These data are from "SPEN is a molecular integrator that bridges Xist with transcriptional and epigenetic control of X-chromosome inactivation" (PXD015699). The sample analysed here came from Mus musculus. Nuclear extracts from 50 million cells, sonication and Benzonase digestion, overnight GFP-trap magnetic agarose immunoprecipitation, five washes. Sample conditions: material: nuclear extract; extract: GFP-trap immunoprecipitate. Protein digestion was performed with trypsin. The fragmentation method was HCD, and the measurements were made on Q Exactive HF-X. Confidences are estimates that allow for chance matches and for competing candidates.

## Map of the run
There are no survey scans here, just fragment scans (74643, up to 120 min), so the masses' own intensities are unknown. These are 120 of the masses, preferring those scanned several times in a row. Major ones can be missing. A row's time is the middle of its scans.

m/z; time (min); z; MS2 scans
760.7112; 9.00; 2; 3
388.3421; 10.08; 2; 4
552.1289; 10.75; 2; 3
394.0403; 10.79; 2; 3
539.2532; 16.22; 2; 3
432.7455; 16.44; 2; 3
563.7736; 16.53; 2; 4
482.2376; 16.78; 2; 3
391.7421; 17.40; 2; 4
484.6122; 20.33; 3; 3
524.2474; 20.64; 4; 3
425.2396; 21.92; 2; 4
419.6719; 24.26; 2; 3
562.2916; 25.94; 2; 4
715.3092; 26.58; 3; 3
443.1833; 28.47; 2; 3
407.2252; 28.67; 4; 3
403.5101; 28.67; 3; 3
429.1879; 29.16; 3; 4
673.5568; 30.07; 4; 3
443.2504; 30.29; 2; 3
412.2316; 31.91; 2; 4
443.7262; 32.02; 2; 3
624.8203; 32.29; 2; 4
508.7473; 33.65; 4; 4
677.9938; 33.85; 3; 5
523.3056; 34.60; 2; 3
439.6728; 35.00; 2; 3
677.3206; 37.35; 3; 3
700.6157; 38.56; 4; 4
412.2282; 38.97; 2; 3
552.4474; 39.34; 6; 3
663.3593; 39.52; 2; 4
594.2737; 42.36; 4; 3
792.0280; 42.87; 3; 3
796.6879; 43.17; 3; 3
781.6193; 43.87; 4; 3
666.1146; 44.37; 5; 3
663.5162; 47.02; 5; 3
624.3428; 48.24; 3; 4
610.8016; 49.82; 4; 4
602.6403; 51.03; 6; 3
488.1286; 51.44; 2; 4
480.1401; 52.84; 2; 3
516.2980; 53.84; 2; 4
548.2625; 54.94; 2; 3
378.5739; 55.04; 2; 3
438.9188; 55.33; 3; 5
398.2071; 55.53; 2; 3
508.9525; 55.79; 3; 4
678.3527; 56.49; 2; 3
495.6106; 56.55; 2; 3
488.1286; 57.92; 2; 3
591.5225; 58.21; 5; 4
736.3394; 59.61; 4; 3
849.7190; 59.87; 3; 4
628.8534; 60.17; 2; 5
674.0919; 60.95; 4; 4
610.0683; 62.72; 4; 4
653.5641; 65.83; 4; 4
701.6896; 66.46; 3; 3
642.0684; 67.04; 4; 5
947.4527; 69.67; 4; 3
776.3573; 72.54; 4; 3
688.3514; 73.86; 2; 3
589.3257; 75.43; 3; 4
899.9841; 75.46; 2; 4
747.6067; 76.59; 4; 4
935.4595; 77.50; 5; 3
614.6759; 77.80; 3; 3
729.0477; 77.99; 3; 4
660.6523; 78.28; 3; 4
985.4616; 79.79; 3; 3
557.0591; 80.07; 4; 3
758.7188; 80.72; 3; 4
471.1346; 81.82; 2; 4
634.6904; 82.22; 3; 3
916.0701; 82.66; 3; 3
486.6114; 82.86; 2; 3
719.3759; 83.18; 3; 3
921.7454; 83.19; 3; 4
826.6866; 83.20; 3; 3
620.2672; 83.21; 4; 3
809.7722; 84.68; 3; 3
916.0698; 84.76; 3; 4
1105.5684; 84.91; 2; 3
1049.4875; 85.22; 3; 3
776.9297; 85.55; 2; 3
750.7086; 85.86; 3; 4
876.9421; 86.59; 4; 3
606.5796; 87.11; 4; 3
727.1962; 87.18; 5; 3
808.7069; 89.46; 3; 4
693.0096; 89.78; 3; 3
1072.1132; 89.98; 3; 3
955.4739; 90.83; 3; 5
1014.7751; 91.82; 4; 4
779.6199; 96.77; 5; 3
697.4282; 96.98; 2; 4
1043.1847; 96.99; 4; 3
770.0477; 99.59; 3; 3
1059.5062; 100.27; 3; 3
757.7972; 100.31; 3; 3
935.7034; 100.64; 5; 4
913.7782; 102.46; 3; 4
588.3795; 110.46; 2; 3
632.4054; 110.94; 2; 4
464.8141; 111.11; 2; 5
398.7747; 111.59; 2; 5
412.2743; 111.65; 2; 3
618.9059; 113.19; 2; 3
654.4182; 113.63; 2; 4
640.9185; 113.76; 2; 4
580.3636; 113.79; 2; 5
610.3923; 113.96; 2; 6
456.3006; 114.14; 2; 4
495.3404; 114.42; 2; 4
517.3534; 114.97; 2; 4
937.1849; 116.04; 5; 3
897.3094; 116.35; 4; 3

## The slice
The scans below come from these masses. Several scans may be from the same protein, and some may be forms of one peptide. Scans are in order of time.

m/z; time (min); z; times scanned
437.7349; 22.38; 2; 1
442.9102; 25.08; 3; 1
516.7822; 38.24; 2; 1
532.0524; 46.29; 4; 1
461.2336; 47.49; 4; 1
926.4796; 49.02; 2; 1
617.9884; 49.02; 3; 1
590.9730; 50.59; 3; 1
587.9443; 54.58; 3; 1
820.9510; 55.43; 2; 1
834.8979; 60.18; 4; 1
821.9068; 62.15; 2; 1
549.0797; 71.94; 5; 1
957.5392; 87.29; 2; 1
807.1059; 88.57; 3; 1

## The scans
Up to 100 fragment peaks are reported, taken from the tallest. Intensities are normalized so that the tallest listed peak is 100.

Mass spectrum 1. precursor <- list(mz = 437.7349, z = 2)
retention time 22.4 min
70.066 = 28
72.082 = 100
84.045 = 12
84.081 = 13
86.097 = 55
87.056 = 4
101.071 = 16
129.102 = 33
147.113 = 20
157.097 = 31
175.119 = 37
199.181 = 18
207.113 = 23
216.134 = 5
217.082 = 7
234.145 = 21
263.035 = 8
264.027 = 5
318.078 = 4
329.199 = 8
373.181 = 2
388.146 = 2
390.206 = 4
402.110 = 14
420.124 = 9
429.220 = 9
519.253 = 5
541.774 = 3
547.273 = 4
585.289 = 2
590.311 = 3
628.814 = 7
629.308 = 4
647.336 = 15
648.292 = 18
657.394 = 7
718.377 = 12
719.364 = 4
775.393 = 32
Interpreted peaks:
- 72.082: imm V
- 86.097: imm L/I
- 129.102: a2
- 775.393: y8
- 157.097: b2
- 147.113: y1
- 101.071: imm Q
- 647.336: y6
- 84.081: imm K-17
- 84.045: imm Q-17
- 718.377: y7
- 429.220: prec-17^2
- 590.311: y5
- 388.146: internal GDSQ
Possible peptides:
- VGAGDSQLK, 99%
Protein: DNA mismatch repair protein Msh2 (Msh2, P43247)

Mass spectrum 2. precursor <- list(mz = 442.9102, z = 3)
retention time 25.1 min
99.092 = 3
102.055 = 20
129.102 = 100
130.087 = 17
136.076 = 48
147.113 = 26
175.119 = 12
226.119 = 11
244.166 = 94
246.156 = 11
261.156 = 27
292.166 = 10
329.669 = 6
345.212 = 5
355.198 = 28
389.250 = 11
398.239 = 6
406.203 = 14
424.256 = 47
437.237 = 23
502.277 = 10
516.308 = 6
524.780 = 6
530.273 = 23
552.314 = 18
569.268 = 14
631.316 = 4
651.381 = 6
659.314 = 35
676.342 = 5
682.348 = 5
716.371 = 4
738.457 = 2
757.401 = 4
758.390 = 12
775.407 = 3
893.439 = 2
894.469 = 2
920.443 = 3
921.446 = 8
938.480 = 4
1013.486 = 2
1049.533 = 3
Interpreted peaks:
- 129.102: y1-18
- 136.076: imm Y
- 659.314: b5-17
- 261.156: y2
- 147.113: y1
- 437.237: prec-17^3
- 530.273: b4-17
- 102.055: imm E
- 552.314: y4
- 130.087: y1-17
- 758.390: b6-17
- 389.250: y3
- 292.166: internal YK
- 921.446: b7-17
- 651.381: y5
- 329.669: b5-18^2
- 524.780: b8-18^2
- 676.342: b5
- 757.401: b6-18
- 938.480: b7
- 775.407: b6
- 1049.533: b8-17
Possible peptides:
- QYRVEVYKNK, 99%
Protein: DNA mismatch repair protein Msh2 (Msh2, P43247)

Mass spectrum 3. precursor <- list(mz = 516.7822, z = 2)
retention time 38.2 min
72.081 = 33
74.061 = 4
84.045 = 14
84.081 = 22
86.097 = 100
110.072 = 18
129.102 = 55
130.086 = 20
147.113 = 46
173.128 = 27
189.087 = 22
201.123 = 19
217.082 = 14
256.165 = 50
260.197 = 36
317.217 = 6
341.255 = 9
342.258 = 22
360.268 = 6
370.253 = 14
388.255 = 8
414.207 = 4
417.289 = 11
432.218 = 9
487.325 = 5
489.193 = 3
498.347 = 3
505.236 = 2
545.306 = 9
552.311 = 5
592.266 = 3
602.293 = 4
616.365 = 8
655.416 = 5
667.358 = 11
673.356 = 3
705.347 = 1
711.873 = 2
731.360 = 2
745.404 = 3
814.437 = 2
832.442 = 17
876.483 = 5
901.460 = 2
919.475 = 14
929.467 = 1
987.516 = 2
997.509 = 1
Interpreted peaks:
- 86.097: imm L/I
- 129.102: y1-18
- 147.113: y1
- 260.197: y2
- 72.081: imm V
- 173.128: a2
- 189.087: internal SE-28
- 84.081: imm K-17
- 130.086: y1-17
- 201.123: b2
- 832.442: y8
- 217.082: internal SE
- 919.475: y9
- 84.045: imm E-18
- 616.365: y6
- 388.255: y4
- 317.217: y3
- 487.325: y5
- 745.404: y7
- 901.460: y9-18
- 814.437: y8-18
Possible peptides:
- LSSEEVAGLK, 99%
Protein: tRNA (uracil-5-)-methyltransferase homolog A (Trmt2a, Q8BNV1)

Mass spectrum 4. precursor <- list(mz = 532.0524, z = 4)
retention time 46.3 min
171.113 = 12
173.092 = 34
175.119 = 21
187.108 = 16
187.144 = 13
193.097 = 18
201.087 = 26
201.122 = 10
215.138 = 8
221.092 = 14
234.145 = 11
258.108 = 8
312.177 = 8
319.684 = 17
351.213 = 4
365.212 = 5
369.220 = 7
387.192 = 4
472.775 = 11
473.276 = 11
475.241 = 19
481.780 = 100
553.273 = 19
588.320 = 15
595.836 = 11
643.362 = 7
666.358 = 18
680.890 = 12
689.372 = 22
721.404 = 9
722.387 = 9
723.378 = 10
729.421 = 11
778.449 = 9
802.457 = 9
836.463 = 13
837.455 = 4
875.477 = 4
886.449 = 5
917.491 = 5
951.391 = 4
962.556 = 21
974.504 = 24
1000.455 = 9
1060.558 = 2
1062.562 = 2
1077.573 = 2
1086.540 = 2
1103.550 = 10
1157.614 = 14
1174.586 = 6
Interpreted peaks:
- 481.780: y9^2
- 962.556: y9
- 553.273: b5
- 666.358: b6
- 836.463: b8
- 680.890: y13^2
- 234.145: y2
- 473.276: y9-18^2 13C
- 472.775: y9-18^2
- 595.836: y11^2
- 201.122: b2
- 778.449: y15-17^2
- 351.213: internal PPR
- 1060.558: y10-17
- 1077.573: y10
Possible peptides:
- LSSHQLVAVLDPPRAGLHSK, 90%
Protein: tRNA (uracil-5-)-methyltransferase homolog A (Trmt2a, Q8BNV1)
Likely interfering peptide: AEGYAEGDLTLYHR/3 at m/z 532.26, with y1 175.119, b2 201.087, b3 258.108, y2 312.177, y3 475.241, y5 689.372, y6 802.457, y7 917.491, y8 974.504, y9 1103.550, y10 1174.586

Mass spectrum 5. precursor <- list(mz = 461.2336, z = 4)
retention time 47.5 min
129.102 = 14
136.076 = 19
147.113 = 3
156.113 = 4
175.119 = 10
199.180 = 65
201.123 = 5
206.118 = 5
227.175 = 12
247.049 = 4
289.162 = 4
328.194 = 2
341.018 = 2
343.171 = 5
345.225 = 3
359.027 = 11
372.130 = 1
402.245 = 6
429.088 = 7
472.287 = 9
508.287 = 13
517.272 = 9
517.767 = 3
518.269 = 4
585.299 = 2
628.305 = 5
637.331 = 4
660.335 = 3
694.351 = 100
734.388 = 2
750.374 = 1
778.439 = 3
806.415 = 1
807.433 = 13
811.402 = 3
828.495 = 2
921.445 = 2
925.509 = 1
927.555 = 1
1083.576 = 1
Interpreted peaks:
- 136.076: imm Y
- 175.119: y1
- 517.272: y4
- 402.245: y3
- 628.305: y5-17
- 343.171: b3
- 289.162: y2
- 517.767: b9^2
- 921.445: b8
- 750.374: y12^2
- 806.415: b7
Possible peptides:
- RADFSTKDIYQDLNR, 99%
Protein: DNA mismatch repair protein Msh2 (Msh2, P43247)

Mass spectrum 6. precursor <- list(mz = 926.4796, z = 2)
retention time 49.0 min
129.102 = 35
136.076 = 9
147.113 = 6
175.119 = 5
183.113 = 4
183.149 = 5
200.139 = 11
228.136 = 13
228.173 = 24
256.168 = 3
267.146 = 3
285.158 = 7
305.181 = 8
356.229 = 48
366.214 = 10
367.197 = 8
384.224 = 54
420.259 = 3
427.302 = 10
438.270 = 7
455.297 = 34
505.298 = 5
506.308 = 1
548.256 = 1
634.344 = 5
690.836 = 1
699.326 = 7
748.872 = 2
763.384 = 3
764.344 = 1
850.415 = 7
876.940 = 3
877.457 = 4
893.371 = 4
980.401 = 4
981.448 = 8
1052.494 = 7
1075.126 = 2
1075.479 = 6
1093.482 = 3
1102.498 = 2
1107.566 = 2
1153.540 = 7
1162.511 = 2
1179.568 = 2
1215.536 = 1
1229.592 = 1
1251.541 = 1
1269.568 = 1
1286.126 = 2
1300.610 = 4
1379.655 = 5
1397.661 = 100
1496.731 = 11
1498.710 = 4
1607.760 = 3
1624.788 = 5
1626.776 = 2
Interpreted peaks:
- 1397.661: y13
- 356.229: b3
- 129.102: y1-18
- 455.297: b4
- 228.173: b2
- 228.136: internal QV
- 200.139: y2-18
- 1496.731: y14
- 427.302: a4
- 305.181: y3
- 981.448: y9
- 1052.494: y10
- 1153.540: y11
- 850.415: y8
- 438.270: b4-17
- 147.113: y1
- 1624.788: y15
- 505.298: y5
- 1379.655: y13-18
- 634.344: y6
- 1300.610: y12
- 876.940: y16^2
- 1607.760: y15-17
- 763.384: y7
- 748.872: y14^2
- 548.256: internal PFTAM
Possible peptides:
- VKQVPFTAMSEESISAK, 99%
Protein: DNA mismatch repair protein Msh2 (Msh2, P43247)

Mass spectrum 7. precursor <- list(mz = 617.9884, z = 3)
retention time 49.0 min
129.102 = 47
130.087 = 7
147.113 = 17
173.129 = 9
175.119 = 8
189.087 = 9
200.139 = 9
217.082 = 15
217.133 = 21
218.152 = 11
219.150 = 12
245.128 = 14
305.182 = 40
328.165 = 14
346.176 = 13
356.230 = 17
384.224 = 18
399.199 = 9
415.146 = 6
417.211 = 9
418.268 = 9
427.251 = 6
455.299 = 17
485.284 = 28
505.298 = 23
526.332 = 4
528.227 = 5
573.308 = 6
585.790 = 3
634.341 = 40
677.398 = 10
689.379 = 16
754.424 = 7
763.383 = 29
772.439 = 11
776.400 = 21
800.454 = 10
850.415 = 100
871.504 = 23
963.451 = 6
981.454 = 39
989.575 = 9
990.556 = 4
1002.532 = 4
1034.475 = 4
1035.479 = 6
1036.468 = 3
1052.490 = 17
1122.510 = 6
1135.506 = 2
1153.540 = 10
The same neutral mass as scan 6, at another charge and at about the same time. Recurring here: that scan's y3, y5, y6, y7, y8, y9, y10 and y11.
Interpreted peaks:
- 850.415: y8
- 129.102: y1-18
- 305.182: y3
- 634.341: y6
- 981.454: y9
- 763.383: y7
- 871.504: b8
- 505.298: y5
- 217.133: internal PF-28
- 356.230: b3
- 1052.490: y10
- 147.113: y1
- 455.299: b4
- 217.082: internal SE
- 245.128: internal PF
- 328.165: internal PFT-18
- 346.176: internal PFT
- 219.150: b4-18^2
- 218.152: y2
- 1153.540: y11
- 418.268: y4
- 200.139: y2-18
- 417.211: internal PFTA
- 189.087: internal SE-28
- 130.087: y1-17
- 963.451: y9-18
- 427.251: b8-18^2
- 1034.475: y10-18
Possible peptides:
- VKQVPFTAMSEESISAK, 99%
Protein: DNA mismatch repair protein Msh2 (Msh2, P43247)

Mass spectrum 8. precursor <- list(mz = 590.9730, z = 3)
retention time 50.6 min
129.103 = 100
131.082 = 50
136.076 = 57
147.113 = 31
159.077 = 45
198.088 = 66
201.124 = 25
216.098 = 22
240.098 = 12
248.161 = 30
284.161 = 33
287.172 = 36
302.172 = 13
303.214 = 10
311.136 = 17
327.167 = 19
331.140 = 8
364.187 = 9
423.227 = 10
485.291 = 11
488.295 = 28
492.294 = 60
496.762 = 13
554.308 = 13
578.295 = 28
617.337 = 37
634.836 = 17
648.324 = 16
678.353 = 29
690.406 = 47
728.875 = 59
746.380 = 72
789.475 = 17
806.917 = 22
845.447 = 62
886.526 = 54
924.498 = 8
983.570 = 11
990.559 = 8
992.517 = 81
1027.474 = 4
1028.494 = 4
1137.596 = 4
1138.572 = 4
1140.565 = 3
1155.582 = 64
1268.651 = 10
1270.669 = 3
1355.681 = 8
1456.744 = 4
Interpreted peaks:
- 129.103: y1-18
- 992.517: y8
- 746.380: y6
- 198.088: b3-18
- 1155.582: y9
- 845.447: y7
- 728.875: y12^2
- 136.076: imm Y
- 131.082: a2
- 159.077: b2
- 617.337: y5
- 284.161: internal TSL-18
- 147.113: y1
- 678.353: y11^2
- 488.295: y4
- 578.295: y9^2
- 201.124: internal VT
- 216.098: b3
- 806.917: y14^2
- 634.836: y10^2
- 302.172: internal TSL
- 496.762: y8^2
- 303.214: y2
- 423.227: y7^2
- 364.187: internal SLY
- 1456.744: y12
Possible peptides:
- ASGVTSLYFVEEGQRK, 99%
Protein: tRNA (uracil-5-)-methyltransferase homolog A (Trmt2a, Q8BNV1)

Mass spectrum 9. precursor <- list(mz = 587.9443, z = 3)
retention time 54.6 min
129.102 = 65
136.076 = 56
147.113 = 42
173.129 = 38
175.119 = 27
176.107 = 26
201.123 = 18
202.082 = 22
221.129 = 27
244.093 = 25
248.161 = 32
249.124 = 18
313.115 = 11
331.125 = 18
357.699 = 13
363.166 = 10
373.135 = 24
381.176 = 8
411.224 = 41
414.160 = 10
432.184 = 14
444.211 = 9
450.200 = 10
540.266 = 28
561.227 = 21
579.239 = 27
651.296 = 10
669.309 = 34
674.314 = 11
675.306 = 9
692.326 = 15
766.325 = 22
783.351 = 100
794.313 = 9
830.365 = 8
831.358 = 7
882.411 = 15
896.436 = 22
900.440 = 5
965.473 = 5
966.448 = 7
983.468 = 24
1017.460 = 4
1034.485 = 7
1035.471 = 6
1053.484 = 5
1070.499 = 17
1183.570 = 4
Interpreted peaks:
- 783.351: y6
- 129.102: y1-18
- 136.076: imm Y
- 147.113: y1
- 411.224: y3
- 173.129: internal LS-28
- 669.309: y5
- 248.161: y2
- 540.266: y4
- 579.239: b5
- 221.129: a2
- 244.093: internal NE
- 983.468: y8
- 373.135: internal NEE
- 896.436: y7
- 202.082: internal NS
- 766.325: y6-17
- 561.227: b5-18
- 249.124: b2
- 331.125: internal NSE
- 201.123: internal LS
- 1070.499: y9
- 692.326: b6
- 432.184: b4-18
- 674.314: b6-18
- 313.115: internal NSE-18
- 651.296: y5-18
- 450.200: b4
- 363.166: b3
- 444.211: internal NSEL
- 966.448: y8-17
Possible peptides:
- FTNSELSSLNEEYTK, 99%
Protein: DNA mismatch repair protein Msh2 (Msh2, P43247)

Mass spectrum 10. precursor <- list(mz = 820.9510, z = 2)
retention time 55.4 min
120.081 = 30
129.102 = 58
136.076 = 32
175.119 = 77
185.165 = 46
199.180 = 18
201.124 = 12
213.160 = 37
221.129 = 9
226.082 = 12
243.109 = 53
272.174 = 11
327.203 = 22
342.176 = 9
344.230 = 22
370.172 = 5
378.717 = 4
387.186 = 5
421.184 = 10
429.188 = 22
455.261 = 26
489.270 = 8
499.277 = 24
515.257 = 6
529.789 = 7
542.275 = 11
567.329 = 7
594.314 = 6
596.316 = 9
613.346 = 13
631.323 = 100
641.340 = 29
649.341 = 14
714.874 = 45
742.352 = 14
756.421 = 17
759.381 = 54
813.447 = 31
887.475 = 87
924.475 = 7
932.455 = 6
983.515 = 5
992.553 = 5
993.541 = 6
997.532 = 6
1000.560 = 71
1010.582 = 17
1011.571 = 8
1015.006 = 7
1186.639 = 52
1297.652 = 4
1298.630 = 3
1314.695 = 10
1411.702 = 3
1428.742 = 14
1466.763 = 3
Interpreted peaks:
- 631.323: y5
- 887.475: y7
- 175.119: y1
- 1000.560: y8
- 759.381: y6
- 243.109: internal NQ
- 1186.639: y9
- 185.165: a2
- 714.874: y11^2
- 213.160: b2
- 641.340: b5
- 455.261: b4
- 327.203: b3
- 429.188: internal NQW
- 1010.582: b8
- 742.352: y6-17
- 649.341: y10-17^2
- 1428.742: y11
- 613.346: a5
- 542.275: internal NQWI
- 1314.695: y10
- 421.184: y3
- 342.176: internal VNQ
- 1411.702: y11-17
Possible peptides:
- LVNQWIKQPLMDR, 99%
Protein: DNA mismatch repair protein Msh2 (Msh2, P43247)

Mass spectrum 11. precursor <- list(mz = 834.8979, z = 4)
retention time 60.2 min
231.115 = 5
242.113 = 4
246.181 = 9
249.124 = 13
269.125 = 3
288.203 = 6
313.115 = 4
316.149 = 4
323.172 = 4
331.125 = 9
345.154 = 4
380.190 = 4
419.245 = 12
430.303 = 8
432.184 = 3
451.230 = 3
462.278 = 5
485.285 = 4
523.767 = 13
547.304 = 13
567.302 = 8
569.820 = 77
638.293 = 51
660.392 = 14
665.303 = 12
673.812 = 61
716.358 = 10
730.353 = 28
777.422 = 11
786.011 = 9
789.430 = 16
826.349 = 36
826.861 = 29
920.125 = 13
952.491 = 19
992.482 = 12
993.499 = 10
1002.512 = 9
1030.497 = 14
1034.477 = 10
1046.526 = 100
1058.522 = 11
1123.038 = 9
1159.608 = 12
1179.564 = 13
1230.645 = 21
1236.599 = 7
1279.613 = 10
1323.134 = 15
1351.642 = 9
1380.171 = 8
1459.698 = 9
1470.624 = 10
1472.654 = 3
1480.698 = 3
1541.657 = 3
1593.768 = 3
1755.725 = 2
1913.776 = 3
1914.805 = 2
Interpreted peaks:
- 1323.134: y23^2
- 1179.564: y20^2
- 249.124: b2
- 920.125: y24^3
- 993.499: y17^2
- 1279.613: y22^2
- 1351.642: y12
- 246.181: y2
- 1002.512: y9
- 430.303: y4
- 231.115: b2-18
- 345.154: b3-18
- 432.184: b4-18
- 1593.768: y14
Possible peptides:
- FTNSELSSLNEEYTKNKGEYEEAQDAIVK, 90%
Protein: DNA mismatch repair protein Msh2 (Msh2, P43247)

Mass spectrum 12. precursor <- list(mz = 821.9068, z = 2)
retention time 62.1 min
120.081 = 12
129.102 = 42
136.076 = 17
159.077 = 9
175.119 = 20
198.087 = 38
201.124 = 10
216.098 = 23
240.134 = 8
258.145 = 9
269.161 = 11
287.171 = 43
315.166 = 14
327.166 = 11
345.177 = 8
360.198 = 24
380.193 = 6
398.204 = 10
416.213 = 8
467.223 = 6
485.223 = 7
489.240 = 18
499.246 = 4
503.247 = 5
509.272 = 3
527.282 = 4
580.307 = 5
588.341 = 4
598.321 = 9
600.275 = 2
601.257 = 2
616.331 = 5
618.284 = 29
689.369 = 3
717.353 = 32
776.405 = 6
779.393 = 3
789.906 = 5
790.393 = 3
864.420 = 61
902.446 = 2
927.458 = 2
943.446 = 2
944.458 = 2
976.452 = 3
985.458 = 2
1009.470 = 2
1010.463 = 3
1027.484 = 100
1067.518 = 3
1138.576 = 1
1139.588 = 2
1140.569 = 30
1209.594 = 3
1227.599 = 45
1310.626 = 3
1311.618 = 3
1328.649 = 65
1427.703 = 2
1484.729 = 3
Against scan 8, this peptide measures about 128.10 Da lighter. Recurring here: scan 8's b2 and b3. Shifted by that mass: scan 8's y2 to 175.119 (y1 here), y4 to 360.198 (y3 here), y5 to 489.240 (y4 here), y6 to 618.284 (y5 here), y7 to 717.353 (y6 here).
Interpreted peaks:
- 1027.484: y8
- 1328.649: y11
- 864.420: y7
- 1227.599: y10
- 287.171: a4
- 198.087: b3-18
- 717.353: y6
- 1140.569: y9
- 618.284: y5
- 360.198: y3
- 216.098: b3
- 175.119: y1
- 489.240: y4
- 136.076: imm Y
- 315.166: b4
- 120.081: imm F
- 201.124: internal VT
- 398.204: b5-18
- 159.077: b2
- 598.321: b7-18
- 258.145: internal GVT
- 416.213: b5
- 240.134: internal GVT-18
- 345.177: internal SGVT
- 616.331: b7
- 503.247: b6
- 1311.618: y11-17
- 1010.463: y8-17
- 1310.626: y11-18
- 1209.594: y10-18
- 779.393: b8
- 1484.729: y13
- 1009.470: y8-18
- 601.257: y5-17
- 600.275: y5-18
- 1427.703: y12
Possible peptides:
- ASGVTSLYFVEEGQR, 99%
Protein: tRNA (uracil-5-)-methyltransferase homolog A (Trmt2a, Q8BNV1)

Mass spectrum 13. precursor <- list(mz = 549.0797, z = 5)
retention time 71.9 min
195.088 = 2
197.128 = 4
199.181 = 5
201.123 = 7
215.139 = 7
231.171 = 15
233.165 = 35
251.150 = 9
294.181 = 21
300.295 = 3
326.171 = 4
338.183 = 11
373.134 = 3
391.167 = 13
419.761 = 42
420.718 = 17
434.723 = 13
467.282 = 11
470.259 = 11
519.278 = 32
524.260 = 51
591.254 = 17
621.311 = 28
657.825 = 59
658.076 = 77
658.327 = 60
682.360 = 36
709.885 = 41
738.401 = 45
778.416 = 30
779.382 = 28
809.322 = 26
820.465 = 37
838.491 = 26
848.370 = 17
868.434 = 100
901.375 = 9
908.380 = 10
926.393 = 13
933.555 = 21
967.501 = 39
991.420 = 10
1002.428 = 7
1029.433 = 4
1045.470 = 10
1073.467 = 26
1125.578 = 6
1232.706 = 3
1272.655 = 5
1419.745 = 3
Interpreted peaks:
- 709.885: y13^2
- 820.465: y7
- 233.165: a2
- 519.278: y14^3
- 778.416: y14^2
- 933.555: y8
- 294.181: y2
- 848.370: b15^2
- 467.282: y8^2
- 197.128: y3^2
- 373.134: internal GEDA
- 1232.706: y11
Possible peptides:
- LFDRGDFYTAHGEDALLAAREVFK, 90%
Protein: DNA mismatch repair protein Msh2 (Msh2, P43247)

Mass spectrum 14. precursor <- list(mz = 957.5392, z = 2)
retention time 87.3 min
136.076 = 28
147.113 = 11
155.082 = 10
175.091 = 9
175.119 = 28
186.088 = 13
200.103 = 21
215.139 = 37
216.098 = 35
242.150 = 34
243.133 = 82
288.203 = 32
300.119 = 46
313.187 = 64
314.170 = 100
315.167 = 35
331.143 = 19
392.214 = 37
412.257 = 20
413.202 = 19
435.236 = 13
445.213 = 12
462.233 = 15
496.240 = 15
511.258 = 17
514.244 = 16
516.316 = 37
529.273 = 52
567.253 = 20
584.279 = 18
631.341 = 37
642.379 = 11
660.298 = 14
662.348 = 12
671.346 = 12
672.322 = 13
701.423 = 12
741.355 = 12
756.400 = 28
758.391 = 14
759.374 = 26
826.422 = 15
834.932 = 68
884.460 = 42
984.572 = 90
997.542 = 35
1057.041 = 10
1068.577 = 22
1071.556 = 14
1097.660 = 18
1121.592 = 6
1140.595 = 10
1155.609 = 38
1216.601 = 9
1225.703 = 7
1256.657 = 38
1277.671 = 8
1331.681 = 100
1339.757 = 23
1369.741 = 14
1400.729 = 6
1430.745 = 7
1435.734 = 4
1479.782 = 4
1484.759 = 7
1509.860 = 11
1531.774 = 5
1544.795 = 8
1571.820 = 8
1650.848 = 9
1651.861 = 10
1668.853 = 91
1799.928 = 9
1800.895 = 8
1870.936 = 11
Interpreted peaks:
- 984.572: y9
- 136.076: imm Y
- 1339.757: y12
- 1097.660: y10
- 462.233: b4
- 445.213: b4-17
- 701.423: y6
- 671.346: b6-18
- 1509.860: y14
- 147.113: y1
- 1225.703: y11
Possible peptides:
- LYQGINQLPSVIQALEK, 90%
Protein: DNA mismatch repair protein Msh2 (Msh2, P43247)

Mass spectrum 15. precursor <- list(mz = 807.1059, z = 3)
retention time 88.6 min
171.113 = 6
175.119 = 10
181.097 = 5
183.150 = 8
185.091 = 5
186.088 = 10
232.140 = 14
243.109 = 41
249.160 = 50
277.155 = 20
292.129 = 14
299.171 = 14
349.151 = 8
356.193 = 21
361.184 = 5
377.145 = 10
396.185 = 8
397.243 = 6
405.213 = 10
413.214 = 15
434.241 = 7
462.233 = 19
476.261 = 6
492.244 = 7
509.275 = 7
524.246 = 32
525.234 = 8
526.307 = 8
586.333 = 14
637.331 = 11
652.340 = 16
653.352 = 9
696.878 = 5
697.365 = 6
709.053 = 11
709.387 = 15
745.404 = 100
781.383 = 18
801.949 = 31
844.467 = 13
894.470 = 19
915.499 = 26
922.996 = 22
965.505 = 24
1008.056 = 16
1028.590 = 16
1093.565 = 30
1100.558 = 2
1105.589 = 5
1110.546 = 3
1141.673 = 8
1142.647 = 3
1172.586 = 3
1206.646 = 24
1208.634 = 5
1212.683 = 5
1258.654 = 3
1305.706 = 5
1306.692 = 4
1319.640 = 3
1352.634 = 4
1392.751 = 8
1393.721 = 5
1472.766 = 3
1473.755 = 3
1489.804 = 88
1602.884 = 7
Relative to scan 14, this peptide measures about 505.23 Da heavier. Shared peaks include that scan's b4. Moved by the same mass: that scan's y1 to 652.340 (y5 here), y6 to 1206.646 (y10 here), y9 to 1489.804 (y13 here), y10 to 1602.884 (y14 here).
Interpreted peaks:
- 745.404: y13^2
- 1489.804: y13
- 249.160: a2
- 243.109: internal NQ
- 524.246: y4
- 801.949: y14^2
- 1093.565: y9
- 965.505: y8
- 1206.646: y10
- 922.996: y16^2
- 356.193: internal INQ
- 277.155: b2
- 462.233: b4
- 894.470: y7
- 781.383: y6
- 1008.056: y18^2
- 652.340: y5
- 413.214: internal QGIN
- 232.140: y2
- 299.171: internal QGI
- 292.129: internal YQ
- 186.088: internal QG
- 405.213: b3
- 175.119: y1
- 349.151: internal YQG
- 1392.751: y12
- 1602.884: y14
- 434.241: a4
- 171.113: internal GI
- 397.243: internal LPSV
- 696.878: y12^2
- 185.091: internal PS
- 181.097: y3^2
- 361.184: y3
- 1305.706: y11
- 1472.766: y13-17
Possible peptides:
- LYQGINQLPSVIQALEKYEGR, 99%
Protein: DNA mismatch repair protein Msh2 (Msh2, P43247)

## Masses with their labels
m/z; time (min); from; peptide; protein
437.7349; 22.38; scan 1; VGAGDSQLK; Msh2
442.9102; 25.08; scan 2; QYRVEVYKNK; Msh2
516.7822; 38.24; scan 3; LSSEEVAGLK; Trmt2a
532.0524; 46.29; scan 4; LSSHQLVAVLDPPRAGLHSK; Trmt2a
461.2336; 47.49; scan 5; RADFSTKDIYQDLNR; Msh2
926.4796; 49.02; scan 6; VKQVPFTAMSEESISAK; Msh2
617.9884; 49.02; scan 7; VKQVPFTAMSEESISAK; Msh2
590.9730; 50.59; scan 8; ASGVTSLYFVEEGQRK; Trmt2a
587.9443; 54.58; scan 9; FTNSELSSLNEEYTK; Msh2
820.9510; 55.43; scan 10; LVNQWIKQPLMDR; Msh2
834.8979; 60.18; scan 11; FTNSELSSLNEEYTKNKGEYEEAQDAIVK; Msh2
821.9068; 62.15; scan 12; ASGVTSLYFVEEGQR; Trmt2a
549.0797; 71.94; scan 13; LFDRGDFYTAHGEDALLAAREVFK; Msh2
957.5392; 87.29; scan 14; LYQGINQLPSVIQALEK; Msh2
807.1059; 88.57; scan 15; LYQGINQLPSVIQALEKYEGR; Msh2

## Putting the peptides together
- Scans 1, 2, 5, 6, 7, 9, 10, 11, 13, 14 and 15: 10 peptides of DNA mismatch repair protein Msh2 (Msh2, P43247). These scans cover residues 36-59, 97-106, 229-243, 341-353, 407-427, 551-579, 712-720 and 891-907 of its 935 residues.
- Scans 3, 4, 8 and 12: 4 peptides of tRNA (uracil-5-)-methyltransferase homolog A (Trmt2a, Q8BNV1). These scans cover residues 327-336, 350-365 and 490-509 of its 613 residues.